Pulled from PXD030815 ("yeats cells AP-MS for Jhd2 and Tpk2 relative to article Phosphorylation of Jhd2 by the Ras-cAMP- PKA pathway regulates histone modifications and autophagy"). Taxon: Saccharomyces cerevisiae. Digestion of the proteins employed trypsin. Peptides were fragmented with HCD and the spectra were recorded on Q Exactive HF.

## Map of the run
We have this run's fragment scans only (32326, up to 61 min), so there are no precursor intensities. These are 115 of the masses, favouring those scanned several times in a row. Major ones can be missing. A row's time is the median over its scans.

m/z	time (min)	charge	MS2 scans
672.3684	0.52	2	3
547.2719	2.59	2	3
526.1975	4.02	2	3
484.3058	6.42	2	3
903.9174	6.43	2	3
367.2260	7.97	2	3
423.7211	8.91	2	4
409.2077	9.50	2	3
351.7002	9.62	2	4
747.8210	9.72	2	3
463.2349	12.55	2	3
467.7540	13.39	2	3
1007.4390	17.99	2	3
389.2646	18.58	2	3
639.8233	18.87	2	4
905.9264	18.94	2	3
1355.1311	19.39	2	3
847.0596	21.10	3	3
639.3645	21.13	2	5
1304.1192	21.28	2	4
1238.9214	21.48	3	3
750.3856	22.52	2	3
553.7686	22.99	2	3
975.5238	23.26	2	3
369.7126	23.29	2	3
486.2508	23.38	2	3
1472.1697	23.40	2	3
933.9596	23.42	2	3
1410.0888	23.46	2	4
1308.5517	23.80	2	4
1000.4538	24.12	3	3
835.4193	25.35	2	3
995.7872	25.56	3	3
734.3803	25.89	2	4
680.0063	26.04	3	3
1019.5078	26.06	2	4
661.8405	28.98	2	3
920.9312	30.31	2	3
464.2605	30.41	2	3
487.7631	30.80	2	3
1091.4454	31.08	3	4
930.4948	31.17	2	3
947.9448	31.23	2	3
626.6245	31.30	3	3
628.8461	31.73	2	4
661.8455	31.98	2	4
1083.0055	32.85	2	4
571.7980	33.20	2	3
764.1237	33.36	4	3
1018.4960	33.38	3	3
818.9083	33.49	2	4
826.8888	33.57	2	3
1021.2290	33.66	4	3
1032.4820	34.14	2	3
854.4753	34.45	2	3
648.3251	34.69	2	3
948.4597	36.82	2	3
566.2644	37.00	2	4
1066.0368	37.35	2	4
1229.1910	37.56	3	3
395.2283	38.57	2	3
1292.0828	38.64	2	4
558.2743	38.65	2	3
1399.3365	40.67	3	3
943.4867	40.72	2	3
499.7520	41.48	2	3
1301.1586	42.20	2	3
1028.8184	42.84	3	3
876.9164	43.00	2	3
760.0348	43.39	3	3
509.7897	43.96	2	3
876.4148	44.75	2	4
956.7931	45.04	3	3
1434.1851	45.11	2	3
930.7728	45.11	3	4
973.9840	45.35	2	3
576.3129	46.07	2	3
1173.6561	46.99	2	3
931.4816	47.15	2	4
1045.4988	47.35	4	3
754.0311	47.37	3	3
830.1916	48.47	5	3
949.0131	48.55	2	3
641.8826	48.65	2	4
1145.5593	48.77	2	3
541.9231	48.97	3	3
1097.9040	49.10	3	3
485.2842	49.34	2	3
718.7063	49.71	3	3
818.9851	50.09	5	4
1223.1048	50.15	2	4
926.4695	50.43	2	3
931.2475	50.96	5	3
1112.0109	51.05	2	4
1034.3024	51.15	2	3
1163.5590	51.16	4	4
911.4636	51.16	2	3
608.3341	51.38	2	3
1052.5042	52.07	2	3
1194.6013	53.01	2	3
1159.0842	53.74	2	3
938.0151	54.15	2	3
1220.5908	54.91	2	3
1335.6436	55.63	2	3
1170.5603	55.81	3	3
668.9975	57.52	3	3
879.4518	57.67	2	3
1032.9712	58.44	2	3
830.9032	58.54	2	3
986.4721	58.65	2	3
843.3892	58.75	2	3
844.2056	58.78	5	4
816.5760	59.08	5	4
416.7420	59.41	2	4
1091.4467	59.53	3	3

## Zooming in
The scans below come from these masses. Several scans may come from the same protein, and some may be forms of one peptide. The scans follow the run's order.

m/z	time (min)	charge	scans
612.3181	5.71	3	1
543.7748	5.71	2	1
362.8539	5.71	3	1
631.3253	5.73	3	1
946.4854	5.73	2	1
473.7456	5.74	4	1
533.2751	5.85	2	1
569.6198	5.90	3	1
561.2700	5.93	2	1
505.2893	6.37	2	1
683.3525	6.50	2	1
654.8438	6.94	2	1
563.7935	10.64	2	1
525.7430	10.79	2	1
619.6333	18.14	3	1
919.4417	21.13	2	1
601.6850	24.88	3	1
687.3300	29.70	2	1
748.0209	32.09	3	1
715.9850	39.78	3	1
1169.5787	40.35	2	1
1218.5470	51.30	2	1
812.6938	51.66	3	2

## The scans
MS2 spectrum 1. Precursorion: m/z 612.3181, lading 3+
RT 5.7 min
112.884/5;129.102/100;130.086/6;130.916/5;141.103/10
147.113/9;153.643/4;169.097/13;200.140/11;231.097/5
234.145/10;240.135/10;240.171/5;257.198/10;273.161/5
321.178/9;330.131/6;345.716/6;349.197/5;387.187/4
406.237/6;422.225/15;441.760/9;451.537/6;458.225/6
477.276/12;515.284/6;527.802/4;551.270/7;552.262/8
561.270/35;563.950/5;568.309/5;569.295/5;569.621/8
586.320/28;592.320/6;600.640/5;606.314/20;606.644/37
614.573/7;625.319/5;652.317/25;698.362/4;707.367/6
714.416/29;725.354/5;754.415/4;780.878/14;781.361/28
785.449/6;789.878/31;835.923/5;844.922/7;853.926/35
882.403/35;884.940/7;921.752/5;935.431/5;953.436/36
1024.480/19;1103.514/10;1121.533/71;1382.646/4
Assignments:
  147.113 y1
  234.145 y2
  321.178 y3
  422.225 y4
  551.270 y5
  652.317 y6
  781.361 y7
  882.403 y8
  953.436 y9
  1024.480 y10
  1121.533 y11
  561.270 y11++
  625.319 y12++
  725.354 y14++
  789.878 y15++
  853.926 y16++
  569.621 y16+++
  257.198 b2
  129.102 b2++
  515.284 b4
  586.320 b5
  714.416 b6
  406.237 b7++
  441.760 b8++
  477.276 b9++
  527.802 b10++
  592.320 b11++
  707.367 b13++
  844.922 b16++
  130.086 y1-NH3
  935.431 y9-H2O
  1103.514 y11-H2O
  552.262 y11-H2O++
  780.878 y15-H2O++
  240.171 b2-NH3
  568.309 b5-H2O
  569.295 b5-NH3
  349.197 b6-NH3++
  698.362 b13-H2O++
  835.923 b16-H2O++
  606.314 p-H2O+++
  606.644 p-NH3+++
  141.103 internal PA-CO
  169.097 internal PA
  200.140 internal AK
  231.097 internal TE
  240.135 internal PAA
  330.131 internal EEA
  387.187 internal KEE
  458.225 internal KEEA
Putative peptide: KKEEAKPAATETETSSK
Probability: 99%
Alternatives: none found
From: Elongation factor 1-gamma 1 (CAM1, P29547)

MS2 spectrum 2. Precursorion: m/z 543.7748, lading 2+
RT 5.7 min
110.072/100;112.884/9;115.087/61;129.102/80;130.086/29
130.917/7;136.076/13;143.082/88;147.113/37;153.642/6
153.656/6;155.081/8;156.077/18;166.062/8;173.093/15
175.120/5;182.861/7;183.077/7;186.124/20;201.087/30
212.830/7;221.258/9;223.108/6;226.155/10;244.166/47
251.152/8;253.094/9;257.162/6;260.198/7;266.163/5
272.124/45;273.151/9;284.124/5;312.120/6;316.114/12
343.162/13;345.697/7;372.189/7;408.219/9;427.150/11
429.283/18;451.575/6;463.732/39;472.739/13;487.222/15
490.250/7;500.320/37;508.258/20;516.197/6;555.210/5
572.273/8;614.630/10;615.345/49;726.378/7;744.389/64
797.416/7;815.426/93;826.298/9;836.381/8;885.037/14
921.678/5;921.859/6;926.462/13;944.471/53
Assignments:
  147.113 y1
  244.166 y2
  429.283 y4
  500.320 y5
  615.345 y6
  744.389 y7
  815.426 y8
  408.219 y8++
  944.471 y9
  472.739 y9++
  508.258 y10++
  143.082 b2
  272.124 b3
  343.162 b4
  129.102 y1-H2O
  130.086 y1-NH3
  226.155 y2-H2O
  726.378 y7-H2O
  797.416 y8-H2O
  926.462 y9-H2O
  463.732 y9-H2O++
  115.087 a2
  173.093 internal AE-CO
  183.077 internal AE-H2O
  186.124 internal GK
  201.087 internal AE
  257.162 internal AGK
  316.114 internal AED
  372.189 internal DAGK
Putative peptide: AAEAEDAGKPK
Probability: 99%
Alternatives: none found
From: Suppressor protein STM1 (STM1, P39015)

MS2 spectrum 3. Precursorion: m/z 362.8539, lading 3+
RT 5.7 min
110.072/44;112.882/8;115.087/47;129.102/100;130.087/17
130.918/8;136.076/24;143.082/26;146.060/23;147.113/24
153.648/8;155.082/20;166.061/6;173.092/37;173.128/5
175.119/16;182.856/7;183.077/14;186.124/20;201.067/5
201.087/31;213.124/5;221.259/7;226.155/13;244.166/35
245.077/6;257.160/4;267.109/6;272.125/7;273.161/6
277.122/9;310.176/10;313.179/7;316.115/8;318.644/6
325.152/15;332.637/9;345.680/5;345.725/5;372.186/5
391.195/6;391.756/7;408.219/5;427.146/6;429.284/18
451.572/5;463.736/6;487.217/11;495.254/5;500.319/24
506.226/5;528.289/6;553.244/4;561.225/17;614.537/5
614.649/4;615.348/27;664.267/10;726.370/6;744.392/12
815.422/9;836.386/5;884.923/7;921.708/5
Same neutral mass as scan 2, at another charge and at about the same time. Shared peaks include that scan's y1, y2, y4, y5, y6, y7, y8 and y8++.
Assignments:
  147.113 y1
  244.166 y2
  429.284 y4
  500.319 y5
  615.348 y6
  744.392 y7
  815.422 y8
  408.219 y8++
  143.082 b2
  272.125 b3
  129.102 y1-H2O
  130.087 y1-NH3
  226.155 y2-H2O
  463.736 y9-H2O++
  325.152 b4-H2O
  115.087 a2
  257.160 internal AGK
  316.115 internal AED
  372.186 internal DAGK
Putative peptide: AAEAEDAGKPK
Probability: 99%
Alternatives: none found
From: Suppressor protein STM1 (STM1, P39015)

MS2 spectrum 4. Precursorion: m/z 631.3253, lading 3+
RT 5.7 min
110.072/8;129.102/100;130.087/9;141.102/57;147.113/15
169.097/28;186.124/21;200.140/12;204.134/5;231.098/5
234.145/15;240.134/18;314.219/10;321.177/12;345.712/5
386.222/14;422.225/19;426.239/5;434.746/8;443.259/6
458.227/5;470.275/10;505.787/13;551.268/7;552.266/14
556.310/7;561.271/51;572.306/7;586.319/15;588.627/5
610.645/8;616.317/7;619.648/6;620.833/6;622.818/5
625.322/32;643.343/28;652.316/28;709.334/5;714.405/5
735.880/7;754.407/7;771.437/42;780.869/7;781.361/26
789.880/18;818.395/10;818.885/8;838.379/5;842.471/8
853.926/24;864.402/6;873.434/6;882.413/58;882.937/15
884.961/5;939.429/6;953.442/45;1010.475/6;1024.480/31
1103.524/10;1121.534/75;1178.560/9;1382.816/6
Against scan 1, the neutral mass is about 57.02 Da heavier. Shared peaks include scan 1's y8, y9, y10, y11, y11++, y12++, y15++ and y16++. Moved by the same mass, divided by the ion's charge: that scan's b2 to 314.219, b4 to 572.306, b5 to 643.343, b6 to 771.437, b7++ to 434.746.
Assignments:
  147.113 y1
  234.145 y2
  321.177 y3
  422.225 y4
  551.268 y5
  652.316 y6
  781.361 y7
  882.413 y8
  953.442 y9
  1024.480 y10
  1121.534 y11
  561.271 y11++
  625.322 y12++
  789.880 y15++
  853.926 y16++
  186.124 b1
  314.219 b2
  443.259 b3
  572.306 b4
  643.343 b5
  771.437 b6
  386.222 b6++
  434.746 b7++
  505.787 b9++
  556.310 b10++
  620.833 b11++
  735.880 b13++
  873.434 b16++
  129.102 y1-H2O
  130.087 y1-NH3
  864.402 y8-H2O
  1103.524 y11-H2O
  552.266 y11-H2O++
  616.317 y12-H2O++
  780.869 y15-H2O++
  426.239 b3-NH3
  754.407 b6-NH3
  141.102 internal PA-CO
  169.097 internal PA
  200.140 internal AK
  231.098 internal TE
  240.134 internal PAA
  458.227 internal KEEA
Putative peptide: (cam)-KKEEAKPAATETETSSK
Probability: 75%
Alternatives: another sequence or form [25%]
From: Elongation factor 1-gamma 1 (CAM1, P29547), if the peptide is right

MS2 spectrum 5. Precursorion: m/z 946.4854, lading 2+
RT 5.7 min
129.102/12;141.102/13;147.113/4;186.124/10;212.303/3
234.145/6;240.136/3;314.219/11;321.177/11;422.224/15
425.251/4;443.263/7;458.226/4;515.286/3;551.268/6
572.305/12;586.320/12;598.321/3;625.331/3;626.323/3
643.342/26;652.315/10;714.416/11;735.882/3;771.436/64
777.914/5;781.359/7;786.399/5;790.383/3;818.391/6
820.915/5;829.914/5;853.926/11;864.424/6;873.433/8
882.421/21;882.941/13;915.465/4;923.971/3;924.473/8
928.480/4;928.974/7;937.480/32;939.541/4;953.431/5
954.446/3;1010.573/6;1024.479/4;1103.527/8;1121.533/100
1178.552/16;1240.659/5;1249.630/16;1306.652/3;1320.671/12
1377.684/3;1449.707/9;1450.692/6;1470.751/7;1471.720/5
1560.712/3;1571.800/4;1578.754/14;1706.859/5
Relative to scan 1, the neutral mass is about 57.02 Da heavier. Shared peaks include scan 1's y3, y4, y5, y6, y7, y10, y11 and y16++. Shifted by that mass, divided by the ion's charge: scan 1's b2 to 314.219, b4 to 572.305, b5 to 643.342, b6 to 771.436, b13++ to 735.882.
Assignments:
  147.113 y1
  234.145 y2
  321.177 y3
  422.224 y4
  551.268 y5
  652.315 y6
  781.359 y7
  1024.479 y10
  1121.533 y11
  1249.630 y12
  1320.671 y13
  1449.707 y14
  1578.754 y15
  1706.859 y16
  853.926 y16++
  186.124 b1
  314.219 b2
  443.263 b3
  572.305 b4
  643.342 b5
  771.436 b6
  1010.573 b9
  1240.659 b11
  1470.751 b13
  735.882 b13++
  1571.800 b14
  786.399 b14++
  829.914 b15++
  873.433 b16++
  129.102 y1-H2O
  1103.527 y11-H2O
  425.251 b3-H2O
  625.331 b5-H2O
  820.915 b15-H2O++
  864.424 b16-H2O++
  937.480 p-H2O++
  240.136 internal PAA
  458.226 internal KEEA
Putative peptide: (cam)-KKEEAKPAATETETSSK
Probability: 85%
Alternatives: another sequence or form [15%]
From: Elongation factor 1-gamma 1 (CAM1, P29547)

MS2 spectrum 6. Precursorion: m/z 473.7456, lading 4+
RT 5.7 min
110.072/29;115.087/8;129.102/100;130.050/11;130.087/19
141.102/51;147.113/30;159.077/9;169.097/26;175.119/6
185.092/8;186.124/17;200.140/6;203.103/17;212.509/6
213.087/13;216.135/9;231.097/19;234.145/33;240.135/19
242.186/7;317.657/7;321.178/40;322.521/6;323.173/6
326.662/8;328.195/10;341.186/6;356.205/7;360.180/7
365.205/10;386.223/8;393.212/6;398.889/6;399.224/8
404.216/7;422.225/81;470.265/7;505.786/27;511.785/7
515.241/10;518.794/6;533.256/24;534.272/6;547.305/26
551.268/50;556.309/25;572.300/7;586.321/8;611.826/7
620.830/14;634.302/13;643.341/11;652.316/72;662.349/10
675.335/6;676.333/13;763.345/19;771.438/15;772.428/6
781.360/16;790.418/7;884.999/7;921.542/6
The same neutral mass as scan 5, at another charge and at about the same time. Recurring here: scan 5's b6, y1, y2, y3, y4, y5, y6 and y7.
Assignments:
  147.113 y1
  234.145 y2
  321.178 y3
  422.225 y4
  551.268 y5
  652.316 y6
  326.662 y6++
  781.360 y7
  186.124 b1
  572.300 b4
  643.341 b5
  771.438 b6
  386.223 b6++
  470.265 b8++
  505.786 b9++
  556.309 b10++
  620.830 b11++
  129.102 y1-H2O
  130.087 y1-NH3
  216.135 y2-H2O
  404.216 y4-H2O
  203.103 y4-NH3++
  533.256 y5-H2O
  634.302 y6-H2O
  317.657 y6-H2O++
  763.345 y7-H2O
  547.305 b10-H2O++
  611.826 b11-H2O++
  662.349 b12-H2O++
  141.102 internal PA-CO
  169.097 internal PA
  200.140 internal AK
  213.087 internal TE-H2O
  231.097 internal TE
  240.135 internal PAA
Putative peptide: (cam)-KKEEAKPAATETETSSK
Probability: 70%
Alternatives: another sequence or form [30%]
From: Elongation factor 1-gamma 1 (CAM1, P29547), if the peptide is right

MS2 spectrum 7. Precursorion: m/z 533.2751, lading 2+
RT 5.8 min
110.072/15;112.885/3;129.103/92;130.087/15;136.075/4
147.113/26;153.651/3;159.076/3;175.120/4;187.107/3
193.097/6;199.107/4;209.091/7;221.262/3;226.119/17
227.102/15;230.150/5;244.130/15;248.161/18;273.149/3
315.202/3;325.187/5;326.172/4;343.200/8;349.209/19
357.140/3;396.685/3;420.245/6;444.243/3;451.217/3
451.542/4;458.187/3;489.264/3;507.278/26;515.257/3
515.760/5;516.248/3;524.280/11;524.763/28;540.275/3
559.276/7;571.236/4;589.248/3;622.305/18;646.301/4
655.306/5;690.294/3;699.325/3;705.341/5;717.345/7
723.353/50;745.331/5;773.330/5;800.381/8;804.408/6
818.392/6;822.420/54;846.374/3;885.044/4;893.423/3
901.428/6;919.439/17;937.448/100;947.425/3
Assignments:
  147.113 y1
  248.161 y2
  349.209 y3
  420.245 y4
  507.278 y5
  622.305 y6
  723.353 y7
  822.420 y8
  937.448 y9
  244.130 b2
  343.200 b3
  444.243 b4
  559.276 b5
  646.301 b6
  717.345 b7
  818.392 b8
  919.439 b9
  129.103 y1-H2O
  130.087 y1-NH3
  230.150 y2-H2O
  489.264 y5-H2O
  705.341 y7-H2O
  804.408 y8-H2O
  226.119 b2-H2O
  227.102 b2-NH3
  325.187 b3-H2O
  326.172 b3-NH3
  699.325 b7-H2O
  800.381 b8-H2O
  901.428 b9-H2O
  451.217 b9-H2O++
  315.202 a3
  524.763 p-NH3++
  159.076 internal SA
Putative peptide: KDVTDSATTK
Probability: 99%
Alternatives: none found
From: Suppressor protein STM1 (STM1, P39015)

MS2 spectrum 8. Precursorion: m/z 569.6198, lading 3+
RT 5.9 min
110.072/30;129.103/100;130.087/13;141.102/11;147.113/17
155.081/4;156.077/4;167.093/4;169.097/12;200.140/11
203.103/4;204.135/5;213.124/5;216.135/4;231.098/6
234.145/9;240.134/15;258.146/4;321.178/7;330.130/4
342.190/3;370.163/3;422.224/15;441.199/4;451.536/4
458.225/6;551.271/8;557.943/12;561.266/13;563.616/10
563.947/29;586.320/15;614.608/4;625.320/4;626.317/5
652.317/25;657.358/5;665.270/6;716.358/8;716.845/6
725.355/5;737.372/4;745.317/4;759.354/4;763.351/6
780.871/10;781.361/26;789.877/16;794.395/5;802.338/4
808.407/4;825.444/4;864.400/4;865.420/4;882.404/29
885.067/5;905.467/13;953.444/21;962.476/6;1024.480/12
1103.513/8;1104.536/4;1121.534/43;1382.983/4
Relative to scan 1, the neutral mass is about 128.09 Da lighter. Recurring here: scan 1's y8, y9, y10, y11, y11++, y12++, y14++ and y15++. Shifted by that mass, divided by the ion's charge: scan 1's b5 to 458.225 (b4 here), b6 to 586.320 (b5 here), b7++ to 342.190 (b6++ here), b16++ to 780.871 (b15++ here).
Assignments:
  147.113 y1
  234.145 y2
  321.178 y3
  422.224 y4
  551.271 y5
  652.317 y6
  781.361 y7
  882.404 y8
  953.444 y9
  1024.480 y10
  1121.534 y11
  561.266 y11++
  625.320 y12++
  725.355 y14++
  789.877 y15++
  258.146 b2
  458.225 b4
  586.320 b5
  342.190 b6++
  825.444 b8
  780.871 b15++
  129.103 y1-H2O
  130.087 y1-NH3
  216.135 y2-H2O
  203.103 y4-NH3++
  763.351 y7-H2O
  864.400 y8-H2O
  1103.513 y11-H2O
  716.358 y14-H2O++
  716.845 y14-NH3++
  240.134 b2-H2O
  370.163 b3-NH3
  441.199 b4-NH3
  737.372 b7-NH3
  808.407 b8-NH3
  563.616 p-H2O+++
  563.947 p-NH3+++
  141.102 internal PA-CO
  169.097 internal PA
  200.140 internal AK
  231.098 internal TE
  330.130 internal EEA
Putative peptide: KEEAKPAATETETSSK
Probability: 99%
Alternatives: none found
From: Elongation factor 1-gamma 1 (CAM1, P29547)

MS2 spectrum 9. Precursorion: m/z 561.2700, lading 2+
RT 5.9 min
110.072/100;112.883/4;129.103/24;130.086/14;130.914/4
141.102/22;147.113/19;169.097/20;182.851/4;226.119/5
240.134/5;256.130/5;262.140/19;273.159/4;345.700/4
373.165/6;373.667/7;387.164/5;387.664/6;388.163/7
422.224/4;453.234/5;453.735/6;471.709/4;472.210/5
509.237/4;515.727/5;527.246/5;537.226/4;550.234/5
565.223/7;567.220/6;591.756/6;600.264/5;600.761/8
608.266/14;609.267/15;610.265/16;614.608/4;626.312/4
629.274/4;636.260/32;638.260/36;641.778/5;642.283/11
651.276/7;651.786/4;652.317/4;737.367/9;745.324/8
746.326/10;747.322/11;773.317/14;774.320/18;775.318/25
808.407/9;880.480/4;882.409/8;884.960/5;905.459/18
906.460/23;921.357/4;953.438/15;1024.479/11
Relative to scan 8, the neutral mass is about 585.31 Da lighter. The peaks in common include that scan's y1, y4, y6, y8, y9 and y10. Moved by the same mass: that scan's b8 to 240.134 (b3 here).
Assignments:
  147.113 y1
  422.224 y4
  652.317 y6
  882.409 y8
  953.438 y9
  1024.479 y10
  169.097 b2
  240.134 b3
  129.103 y1-H2O
  130.086 y1-NH3
  141.102 a2
Putative peptide: PAATETETSSK
Probability: 99%
Alternatives: none found
From: Elongation factor 1-gamma 1 (CAM1, P29547)

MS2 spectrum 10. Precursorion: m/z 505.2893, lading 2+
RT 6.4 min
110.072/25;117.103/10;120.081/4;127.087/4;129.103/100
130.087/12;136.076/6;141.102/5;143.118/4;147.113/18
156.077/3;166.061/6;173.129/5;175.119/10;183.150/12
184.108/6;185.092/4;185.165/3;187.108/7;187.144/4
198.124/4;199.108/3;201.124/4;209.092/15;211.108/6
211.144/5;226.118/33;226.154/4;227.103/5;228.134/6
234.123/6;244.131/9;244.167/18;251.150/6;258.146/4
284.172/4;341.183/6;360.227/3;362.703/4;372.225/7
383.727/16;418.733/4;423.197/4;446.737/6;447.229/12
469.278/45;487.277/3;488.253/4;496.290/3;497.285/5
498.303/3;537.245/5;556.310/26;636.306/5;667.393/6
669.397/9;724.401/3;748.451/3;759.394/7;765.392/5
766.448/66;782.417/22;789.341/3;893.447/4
Assignments:
  147.113 y1
  372.225 y3
  469.278 y4
  556.310 y5
  669.397 y6
  766.448 y7
  383.727 y7++
  244.131 b2
  341.183 b3
  129.103 y1-H2O
  130.087 y1-NH3
  258.146 y2-NH3
  226.118 b2-H2O
  227.103 b2-NH3
Putative peptide: DKPLSPPQK
Probability: 99%
Alternatives: none found
From: Elongation factor 1-gamma 1 (CAM1, P29547)

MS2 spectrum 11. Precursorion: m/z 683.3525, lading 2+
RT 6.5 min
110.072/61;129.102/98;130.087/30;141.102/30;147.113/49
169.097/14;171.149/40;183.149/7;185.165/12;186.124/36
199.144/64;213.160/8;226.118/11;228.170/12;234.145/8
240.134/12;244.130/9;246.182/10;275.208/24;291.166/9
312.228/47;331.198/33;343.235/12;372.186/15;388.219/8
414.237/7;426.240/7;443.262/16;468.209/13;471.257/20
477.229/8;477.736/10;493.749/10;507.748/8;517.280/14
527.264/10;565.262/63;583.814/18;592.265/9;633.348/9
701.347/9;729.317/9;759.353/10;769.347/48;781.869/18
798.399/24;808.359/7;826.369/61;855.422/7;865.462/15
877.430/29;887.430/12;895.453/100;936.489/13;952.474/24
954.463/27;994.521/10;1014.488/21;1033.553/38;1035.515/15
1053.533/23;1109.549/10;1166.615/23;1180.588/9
Assignments:
  147.113 y1
  234.145 y2
  331.198 y3
  701.347 y7
  798.399 y8
  895.453 y9
  994.521 y10
  1109.549 y11
  1180.588 y12
  186.124 b1
  372.186 b3
  471.257 b4
  1035.515 b10
  129.102 y1-H2O
  130.087 y1-NH3
  240.134 b2-NH3
  443.262 a4
  468.209 internal PPSAD
  565.262 internal PPPSAD
Putative peptide: (cam)-KADVPPPSADPSK
Probability: 45%
Alternatives: K(cam)ADVPPPSADPSK [45%]
The site of the modification is ambiguous.
From: Suppressor protein STM1 (STM1, P39015)

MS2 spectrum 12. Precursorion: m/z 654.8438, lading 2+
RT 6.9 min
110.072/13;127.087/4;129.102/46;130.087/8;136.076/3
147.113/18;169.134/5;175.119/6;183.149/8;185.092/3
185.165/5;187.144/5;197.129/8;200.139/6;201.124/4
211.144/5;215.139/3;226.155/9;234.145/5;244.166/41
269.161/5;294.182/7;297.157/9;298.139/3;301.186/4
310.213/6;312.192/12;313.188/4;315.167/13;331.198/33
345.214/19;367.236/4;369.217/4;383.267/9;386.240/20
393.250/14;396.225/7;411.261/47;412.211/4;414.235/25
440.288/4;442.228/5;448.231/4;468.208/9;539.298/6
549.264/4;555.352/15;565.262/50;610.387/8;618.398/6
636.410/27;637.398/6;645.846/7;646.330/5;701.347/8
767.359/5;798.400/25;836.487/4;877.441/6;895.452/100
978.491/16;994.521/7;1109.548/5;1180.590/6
Assignments:
  147.113 y1
  234.145 y2
  331.198 y3
  701.347 y7
  798.400 y8
  895.452 y9
  448.231 y9++
  994.521 y10
  1109.548 y11
  1180.590 y12
  200.139 b2
  315.167 b3
  414.235 b4
  978.491 b10
  129.102 y1-H2O
  130.087 y1-NH3
  313.188 y3-H2O
  877.441 y9-H2O
  297.157 b3-H2O
  298.139 b3-NH3
  396.225 b4-H2O
  386.240 a4
  646.330 p-NH3++
  169.134 internal VP-CO
  185.092 internal PS
  197.129 internal VP
  294.182 internal VPP
  468.208 internal PPSAD
  565.262 internal PPPSAD
Putative peptide: KADVPPPSADPSK
Probability: 99%
Alternatives: none found
From: Suppressor protein STM1 (STM1, P39015)

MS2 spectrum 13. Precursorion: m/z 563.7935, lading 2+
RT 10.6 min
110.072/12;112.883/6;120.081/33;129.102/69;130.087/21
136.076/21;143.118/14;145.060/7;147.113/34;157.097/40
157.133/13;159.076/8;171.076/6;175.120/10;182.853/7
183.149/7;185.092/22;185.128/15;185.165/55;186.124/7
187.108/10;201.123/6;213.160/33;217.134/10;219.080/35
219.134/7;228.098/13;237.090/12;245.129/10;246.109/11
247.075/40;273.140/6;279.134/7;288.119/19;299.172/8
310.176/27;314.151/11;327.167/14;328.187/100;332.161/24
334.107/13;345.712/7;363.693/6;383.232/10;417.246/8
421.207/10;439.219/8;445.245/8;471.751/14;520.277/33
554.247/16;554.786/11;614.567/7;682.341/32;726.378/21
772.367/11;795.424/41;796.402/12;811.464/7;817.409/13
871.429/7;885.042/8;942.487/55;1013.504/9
Assignments:
  147.113 y1
  310.176 y2
  439.219 y3
  554.247 y4
  682.341 y5
  795.424 y6
  942.487 y7
  471.751 y7++
  520.277 y8++
  185.092 b2
  332.161 b3
  445.245 b4
  817.409 b7
  129.102 y1-H2O
  130.087 y1-NH3
  421.207 y3-H2O
  314.151 b3-H2O
  157.097 a2
  554.786 p-H2O++
  217.134 internal PF-CO
  245.129 internal PF
  120.081 immonium F
  136.076 immonium Y
Putative peptide: SPFLKDEYK
Probability: 99%
Alternatives: none found
From: Elongation factor 1-gamma 1 (CAM1, P29547)

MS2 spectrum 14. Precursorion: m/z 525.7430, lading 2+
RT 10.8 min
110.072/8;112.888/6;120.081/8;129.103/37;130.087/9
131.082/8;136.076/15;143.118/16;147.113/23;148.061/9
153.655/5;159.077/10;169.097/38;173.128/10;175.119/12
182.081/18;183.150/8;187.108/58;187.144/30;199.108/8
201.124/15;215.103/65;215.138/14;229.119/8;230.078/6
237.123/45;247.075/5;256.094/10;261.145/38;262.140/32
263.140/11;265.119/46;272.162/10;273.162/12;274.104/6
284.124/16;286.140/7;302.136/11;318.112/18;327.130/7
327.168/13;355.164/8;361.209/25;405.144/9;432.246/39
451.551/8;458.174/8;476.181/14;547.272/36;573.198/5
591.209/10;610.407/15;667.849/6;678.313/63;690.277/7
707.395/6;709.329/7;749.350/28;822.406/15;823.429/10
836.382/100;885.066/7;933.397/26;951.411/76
Assignments:
  147.113 y1
  262.140 y2
  361.209 y3
  432.246 y4
  547.272 y5
  678.313 y6
  749.350 y7
  836.382 y8
  951.411 y9
  215.103 b2
  302.136 b3
  690.277 b7
  129.103 y1-H2O
  130.087 y1-NH3
  933.397 y9-H2O
  284.124 b3-H2O
  355.164 b4-H2O
  187.108 a2
  131.082 internal SA-CO
  159.077 internal SA
  247.075 internal MD
  256.094 internal DSA-H2O
  274.104 internal DSA
  286.140 internal DAV
  318.112 internal AMD
  405.144 internal DSAM
Putative peptide: VDSAMDAVDK
Probability: 99%
Alternatives: none found
From: Elongation factor 1-gamma 1 (CAM1, P29547)

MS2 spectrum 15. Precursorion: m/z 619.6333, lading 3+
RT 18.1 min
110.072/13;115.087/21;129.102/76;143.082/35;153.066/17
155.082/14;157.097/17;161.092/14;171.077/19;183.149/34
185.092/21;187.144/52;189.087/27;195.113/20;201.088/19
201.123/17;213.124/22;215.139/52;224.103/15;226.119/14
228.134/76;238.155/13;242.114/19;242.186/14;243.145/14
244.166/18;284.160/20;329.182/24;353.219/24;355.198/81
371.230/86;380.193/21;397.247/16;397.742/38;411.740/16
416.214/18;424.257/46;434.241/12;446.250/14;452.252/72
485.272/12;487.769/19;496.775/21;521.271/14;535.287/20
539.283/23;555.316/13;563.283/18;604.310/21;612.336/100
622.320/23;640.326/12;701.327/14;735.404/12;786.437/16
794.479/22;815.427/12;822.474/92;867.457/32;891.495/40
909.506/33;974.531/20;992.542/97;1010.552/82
Relative to scan 3, this peptide measures about 770.34 Da heavier. Shared peaks include that scan's b2, y2 and y8.
Assignments:
  244.166 y2
  815.427 y8
  701.327 y14++
  143.082 b2
  129.102 y1-H2O
  115.087 a2
Putative peptide: AAAEIAEDAAEAEDAGKPK
Probability: 60%
Alternatives: another sequence or form [40%]
From: Suppressor protein STM1 (STM1, P39015), if the peptide is right

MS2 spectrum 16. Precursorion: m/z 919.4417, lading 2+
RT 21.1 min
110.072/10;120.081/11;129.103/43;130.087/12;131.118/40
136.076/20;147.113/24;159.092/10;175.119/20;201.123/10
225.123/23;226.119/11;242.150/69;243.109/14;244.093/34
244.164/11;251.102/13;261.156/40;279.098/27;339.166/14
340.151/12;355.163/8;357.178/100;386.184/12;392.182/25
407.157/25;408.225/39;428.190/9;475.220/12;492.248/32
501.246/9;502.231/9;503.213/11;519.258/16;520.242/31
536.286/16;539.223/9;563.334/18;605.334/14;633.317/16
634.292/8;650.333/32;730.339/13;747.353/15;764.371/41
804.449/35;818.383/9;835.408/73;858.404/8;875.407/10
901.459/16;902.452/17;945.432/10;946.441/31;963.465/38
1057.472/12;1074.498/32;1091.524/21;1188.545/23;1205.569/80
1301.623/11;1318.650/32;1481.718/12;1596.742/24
Assignments:
  147.113 y1
  261.156 y2
  408.225 y3
  536.286 y4
  650.333 y5
  764.371 y6
  835.408 y7
  963.465 y8
  1091.524 y9
  1205.569 y10
  1318.650 y11
  1481.718 y12
  1596.742 y13
  242.150 b2
  357.178 b3
  520.242 b4
  129.103 y1-H2O
  130.087 y1-NH3
  519.258 y4-NH3
  818.383 y7-NH3
  946.441 y8-NH3
  1074.498 y9-NH3
  1301.623 y11-NH3
  225.123 b2-NH3
  339.166 b3-H2O
  340.151 b3-NH3
  502.231 b4-H2O
  503.213 b4-NH3
  730.339 b6-NH3
  858.404 b7-NH3
  492.248 a4
  243.109 internal NQ
  244.093 internal QD
  251.102 internal DY-CO
  279.098 internal DY
  392.182 internal DYL
  407.157 internal QDY
  428.190 internal QANN
  120.081 immonium F
  136.076 immonium Y
Putative peptide: LQDYLNQQANNQFNK
Probability: 99%
Alternatives: none found
From: Suppressor protein STM1 (STM1, P39015)

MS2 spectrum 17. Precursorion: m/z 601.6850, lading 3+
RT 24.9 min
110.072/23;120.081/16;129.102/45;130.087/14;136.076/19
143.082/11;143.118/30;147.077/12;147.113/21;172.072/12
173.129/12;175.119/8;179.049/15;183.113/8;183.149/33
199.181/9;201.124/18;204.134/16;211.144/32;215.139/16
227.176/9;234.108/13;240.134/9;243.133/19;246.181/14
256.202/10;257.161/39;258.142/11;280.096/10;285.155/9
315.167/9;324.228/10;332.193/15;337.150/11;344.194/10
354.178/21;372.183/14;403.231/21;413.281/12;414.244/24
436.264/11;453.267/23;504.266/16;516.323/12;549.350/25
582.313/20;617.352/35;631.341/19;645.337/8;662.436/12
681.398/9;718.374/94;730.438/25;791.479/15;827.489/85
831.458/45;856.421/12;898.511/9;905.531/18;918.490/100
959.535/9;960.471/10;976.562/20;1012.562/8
Assignments:
  147.113 y1
  246.181 y2
  504.266 y4
  617.352 y5
  730.438 y6
  827.489 y7
  414.244 y7++
  898.511 y8
  1012.562 y9
  436.264 b4
  549.350 b5
  662.436 b6
  791.479 b7
  905.531 b8
  453.267 b8++
  976.562 b9
  129.102 y1-H2O
  130.087 y1-NH3
  959.535 b9-NH3
  324.228 internal PLI
  582.313 internal PLIEE
  110.072 immonium H
Putative peptide: KGHLIIENAPLIEEVK
Probability: 99%
Alternatives: none found
From: Ribosome quality control complex subunit 2 (RQC2, Q12532)

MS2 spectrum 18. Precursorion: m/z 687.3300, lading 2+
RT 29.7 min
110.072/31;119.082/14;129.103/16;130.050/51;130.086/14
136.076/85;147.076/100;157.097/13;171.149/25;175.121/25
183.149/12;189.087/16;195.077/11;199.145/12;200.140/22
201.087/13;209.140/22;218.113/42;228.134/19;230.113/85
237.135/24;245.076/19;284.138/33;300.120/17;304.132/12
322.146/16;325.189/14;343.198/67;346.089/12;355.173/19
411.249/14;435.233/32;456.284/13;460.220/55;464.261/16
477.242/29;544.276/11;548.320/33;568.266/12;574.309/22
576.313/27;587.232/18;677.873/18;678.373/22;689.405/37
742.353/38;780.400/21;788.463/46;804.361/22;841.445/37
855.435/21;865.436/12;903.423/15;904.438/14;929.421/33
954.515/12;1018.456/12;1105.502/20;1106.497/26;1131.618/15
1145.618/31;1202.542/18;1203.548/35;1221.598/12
Assignments:
  147.076 y1
  218.113 y2
  230.113 b2
  343.198 b3
  456.284 b4
  929.421 b9
  130.050 y1-NH3
  201.087 y2-NH3
  325.189 b3-H2O
  346.089 internal DDD
Putative peptide: TQLLGADDDLNAQ
Probability: 99%
Alternatives: none found
From: Elongation factor 1-gamma 1 (CAM1, P29547)

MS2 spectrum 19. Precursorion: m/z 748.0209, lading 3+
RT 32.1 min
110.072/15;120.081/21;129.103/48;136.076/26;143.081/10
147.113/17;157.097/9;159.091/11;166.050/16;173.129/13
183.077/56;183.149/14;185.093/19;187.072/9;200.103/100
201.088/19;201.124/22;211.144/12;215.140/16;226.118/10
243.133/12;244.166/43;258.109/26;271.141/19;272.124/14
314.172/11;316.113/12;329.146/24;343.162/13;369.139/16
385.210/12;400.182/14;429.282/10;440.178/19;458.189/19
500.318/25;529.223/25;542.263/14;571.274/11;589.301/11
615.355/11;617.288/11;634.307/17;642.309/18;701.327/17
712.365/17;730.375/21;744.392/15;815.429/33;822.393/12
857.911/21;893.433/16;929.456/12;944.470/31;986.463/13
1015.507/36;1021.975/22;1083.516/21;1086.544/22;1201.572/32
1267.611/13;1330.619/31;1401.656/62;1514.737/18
Compared with scan 3, this peptide measures about 1155.50 Da heavier. Recurring here: scan 3's y1, y2, y4, y5, y7 and y8.
Assignments:
  147.113 y1
  244.166 y2
  429.282 y4
  500.318 y5
  744.392 y7
  815.429 y8
  944.470 y9
  1015.507 y10
  1086.544 y11
  1201.572 y12
  1330.619 y13
  1401.656 y14
  701.327 y14++
  1514.737 y15
  822.393 y16++
  857.911 y17++
  893.433 y18++
  986.463 y20++
  1021.975 y21++
  200.103 b2
  271.141 b3
  129.103 y1-H2O
  183.077 b2-NH3
  369.139 b4-NH3
  440.178 b5-NH3
  143.081 internal AA
  187.072 internal AD
  201.088 internal AE
  215.140 internal EI-CO
  243.133 internal EI
  258.109 internal ADA
  272.124 internal AAE
  314.172 internal AEI
  316.113 internal AED
  329.146 internal ADAA
  343.162 internal AAAE
  385.210 internal AAEI
Putative peptide: AQADAAAEIAEDAAEAEDAGKPK
Probability: 99%
Alternatives: none found
From: Suppressor protein STM1 (STM1, P39015)

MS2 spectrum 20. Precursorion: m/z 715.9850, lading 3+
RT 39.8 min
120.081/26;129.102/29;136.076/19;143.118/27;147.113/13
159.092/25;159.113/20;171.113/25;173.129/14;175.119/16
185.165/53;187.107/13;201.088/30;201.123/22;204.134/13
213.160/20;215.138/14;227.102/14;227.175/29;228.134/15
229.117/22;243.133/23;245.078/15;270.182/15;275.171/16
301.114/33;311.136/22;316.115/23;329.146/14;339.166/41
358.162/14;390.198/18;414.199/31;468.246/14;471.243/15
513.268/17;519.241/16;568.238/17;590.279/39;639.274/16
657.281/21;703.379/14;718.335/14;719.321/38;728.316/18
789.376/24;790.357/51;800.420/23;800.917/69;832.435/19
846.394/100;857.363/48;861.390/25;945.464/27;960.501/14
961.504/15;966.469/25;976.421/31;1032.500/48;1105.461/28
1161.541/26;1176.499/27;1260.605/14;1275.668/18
Assignments:
  147.113 y1
  204.134 y2
  275.171 y3
  390.198 y4
  519.241 y5
  590.279 y6
  719.321 y7
  790.357 y8
  861.390 y9
  976.421 y10
  1105.461 y11
  1176.499 y12
  201.088 b2
  329.146 b3
  657.281 b7
  728.316 b8
  857.363 b9
  129.102 y1-H2O
  187.107 y2-NH3
  311.136 b3-H2O
  568.238 b6-H2O
  639.274 b7-H2O
  316.115 internal AED
Putative peptide: EAQADAAAEIAEDAAEAEDAGK
Probability: 99%
Alternatives: none found
From: Suppressor protein STM1 (STM1, P39015)

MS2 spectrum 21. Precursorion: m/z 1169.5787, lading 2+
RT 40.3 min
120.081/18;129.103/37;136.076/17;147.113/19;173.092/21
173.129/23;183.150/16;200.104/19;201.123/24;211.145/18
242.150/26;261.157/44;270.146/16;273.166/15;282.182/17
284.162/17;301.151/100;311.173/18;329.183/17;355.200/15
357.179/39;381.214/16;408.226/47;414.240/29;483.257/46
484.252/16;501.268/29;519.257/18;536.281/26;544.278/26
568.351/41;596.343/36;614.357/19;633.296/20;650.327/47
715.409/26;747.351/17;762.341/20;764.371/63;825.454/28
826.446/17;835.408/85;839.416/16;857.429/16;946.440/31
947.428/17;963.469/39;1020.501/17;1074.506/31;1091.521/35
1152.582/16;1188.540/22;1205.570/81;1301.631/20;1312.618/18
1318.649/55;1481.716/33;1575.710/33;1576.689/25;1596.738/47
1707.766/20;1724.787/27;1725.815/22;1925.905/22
Relative to scan 16, the neutral mass is about 500.27 Da heavier. The peaks in common include scan 16's y6, y7, y8, y9, y10, y11, y12 and y13. Moved by the same mass: that scan's b4 to 1020.501 (b9 here).
Assignments:
  147.113 y1
  261.157 y2
  408.226 y3
  536.281 y4
  650.327 y5
  764.371 y6
  835.408 y7
  963.469 y8
  1091.521 y9
  1205.570 y10
  1318.649 y11
  1481.716 y12
  1596.738 y13
  1724.787 y14
  173.092 b2
  301.151 b3
  414.240 b4
  501.268 b5
  614.357 b6
  857.429 b8
  1020.501 b9
  129.103 y1-H2O
  519.257 y4-NH3
  633.296 y5-NH3
  747.351 y6-NH3
  946.440 y8-NH3
  1074.506 y9-NH3
  1188.540 y10-NH3
  1301.631 y11-NH3
  1707.766 y14-NH3
  483.257 b5-H2O
  596.343 b6-H2O
  839.416 b8-H2O
  173.129 internal LS-CO
  200.104 internal AQ
  201.123 internal LS
  242.150 internal QL
  311.173 internal QLS-H2O
  329.183 internal QLS
  357.179 internal LQD
  484.252 internal LNQQ
  120.081 immonium F
  136.076 immonium Y
Putative peptide: TAQLSLQDYLNQQANNQFNK
Probability: 99%
Alternatives: none found
From: Suppressor protein STM1 (STM1, P39015)

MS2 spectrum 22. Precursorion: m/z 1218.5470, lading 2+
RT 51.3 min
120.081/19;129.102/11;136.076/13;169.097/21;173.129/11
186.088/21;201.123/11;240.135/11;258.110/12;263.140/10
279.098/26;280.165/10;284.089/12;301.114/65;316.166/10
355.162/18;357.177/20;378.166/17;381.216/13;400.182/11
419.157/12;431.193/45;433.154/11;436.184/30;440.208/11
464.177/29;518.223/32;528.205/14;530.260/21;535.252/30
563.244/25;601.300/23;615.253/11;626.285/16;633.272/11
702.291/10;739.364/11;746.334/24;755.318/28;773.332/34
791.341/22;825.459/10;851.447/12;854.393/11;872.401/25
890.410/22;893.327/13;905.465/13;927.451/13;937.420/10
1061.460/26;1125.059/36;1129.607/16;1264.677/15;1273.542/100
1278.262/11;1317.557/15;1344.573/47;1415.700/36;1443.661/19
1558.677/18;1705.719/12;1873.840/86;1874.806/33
Assignments:
  381.216 y3
  746.334 y6
  1061.460 y8
  1273.542 y10
  1344.573 y11
  1443.661 y12
  1558.677 y13
  1705.719 y14
  1873.840 y16
  937.420 y16++
  186.088 b2
  301.114 b3
  464.177 b4
  563.244 b5
  129.102 y1-H2O
  201.123 y2-NH3
  284.089 b3-NH3
  436.184 a4
  535.252 a5
  316.166 internal PAF
  378.166 internal DYV
  431.193 internal PAFD
  530.260 internal PAFDV
  601.300 internal PAFDVA
  120.081 immonium F
  136.076 immonium Y
Putative peptide: GQDYVPAFDVAPDWESYDYAK
Probability: 90%
Alternatives: none found
From: Elongation factor 1-gamma 1 (CAM1, P29547)

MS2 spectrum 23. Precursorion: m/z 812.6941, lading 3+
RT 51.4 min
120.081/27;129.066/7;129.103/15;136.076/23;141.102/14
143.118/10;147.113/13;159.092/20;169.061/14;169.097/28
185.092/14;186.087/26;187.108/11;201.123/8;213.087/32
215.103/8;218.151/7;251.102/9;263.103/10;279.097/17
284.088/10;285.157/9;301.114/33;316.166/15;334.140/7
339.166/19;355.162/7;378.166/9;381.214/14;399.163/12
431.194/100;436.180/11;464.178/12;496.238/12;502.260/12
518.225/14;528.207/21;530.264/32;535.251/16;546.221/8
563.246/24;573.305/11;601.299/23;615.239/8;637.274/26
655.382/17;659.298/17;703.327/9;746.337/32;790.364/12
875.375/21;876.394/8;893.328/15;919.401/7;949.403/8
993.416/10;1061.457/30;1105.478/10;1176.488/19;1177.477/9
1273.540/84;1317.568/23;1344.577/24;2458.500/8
The same neutral mass as scan 22, at another charge and at about the same time. Recurring here: that scan's b3, b4, b5, y3, y6, y8, y10 and y11.
Assignments:
  147.113 y1
  218.151 y2
  381.214 y3
  496.238 y4
  659.298 y5
  746.337 y6
  875.375 y7
  1061.457 y8
  1176.488 y9
  1273.540 y10
  637.274 y10++
  1344.577 y11
  186.087 b2
  301.114 b3
  464.178 b4
  563.246 b5
  129.103 y1-H2O
  201.123 y2-NH3
  169.061 b2-NH3
  284.088 b3-NH3
  546.221 b5-NH3
  436.180 a4
  535.251 a5
  141.102 internal PA-CO
  169.097 internal PA
  185.092 internal PD-CO
  187.108 internal DV-CO
  213.087 internal PD
  215.103 internal DV
  251.102 internal SY
  263.103 internal FD
  279.097 internal DY
  316.166 internal PAF
  334.140 internal AFD
  378.166 internal DYV
  431.194 internal PAFD
  528.207 internal PDWE
  530.264 internal PAFDV
  601.299 internal PAFDVA
  615.239 internal PDWES
  120.081 immonium F
  136.076 immonium Y
  159.092 immonium W
Putative peptide: GQDYVPAFDVAPDWESYDYAK
Probability: 99%
Alternatives: none found
From: Elongation factor 1-gamma 1 (CAM1, P29547)

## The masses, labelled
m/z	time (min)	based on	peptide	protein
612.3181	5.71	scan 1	KKEEAKPAATETETSSK	CAM1
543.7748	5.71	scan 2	AAEAEDAGKPK	STM1
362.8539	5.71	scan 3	AAEAEDAGKPK	STM1
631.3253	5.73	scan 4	(cam)-KKEEAKPAATETETSSK (uncertain)	CAM1, if the peptide is right
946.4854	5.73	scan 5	(cam)-KKEEAKPAATETETSSK	CAM1
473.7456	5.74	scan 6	(cam)-KKEEAKPAATETETSSK (uncertain)	CAM1, if the peptide is right
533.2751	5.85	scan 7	KDVTDSATTK	STM1
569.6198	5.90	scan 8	KEEAKPAATETETSSK	CAM1
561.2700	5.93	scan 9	PAATETETSSK	CAM1
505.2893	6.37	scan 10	DKPLSPPQK	CAM1
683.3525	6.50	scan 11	(cam)-KADVPPPSADPSK (site uncertain)	STM1
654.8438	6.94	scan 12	KADVPPPSADPSK	STM1
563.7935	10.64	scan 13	SPFLKDEYK	CAM1
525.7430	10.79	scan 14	VDSAMDAVDK	CAM1
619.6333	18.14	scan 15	AAAEIAEDAAEAEDAGKPK (uncertain)	STM1, if the peptide is right
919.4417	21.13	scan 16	LQDYLNQQANNQFNK	STM1
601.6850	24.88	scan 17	KGHLIIENAPLIEEVK	RQC2
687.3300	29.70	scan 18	TQLLGADDDLNAQ	CAM1
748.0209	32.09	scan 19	AQADAAAEIAEDAAEAEDAGKPK	STM1
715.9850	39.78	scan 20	EAQADAAAEIAEDAAEAEDAGK	STM1
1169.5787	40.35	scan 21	TAQLSLQDYLNQQANNQFNK	STM1
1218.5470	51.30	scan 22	GQDYVPAFDVAPDWESYDYAK	CAM1
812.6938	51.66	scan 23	GQDYVPAFDVAPDWESYDYAK	CAM1

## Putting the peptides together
- Scans 1, 5, 8, 9, 10, 13, 14, 18, 22 and 23: 8 peptides of Elongation factor 1-gamma 1 (CAM1, P29547). These scans cover residues 81-93, 129-138, 198-206, 212-220, 236-252 and 357-377 of its 415 residues. Scans 4 and 6 may belong here too.
- Scans 2, 3, 7, 11, 12, 16, 19, 20 and 21: 7 peptides of Suppressor protein STM1 (STM1, P39015). These scans cover residues 34-46, 74-83 and 122-165 of its 273 residues. Scan 15 may belong here too.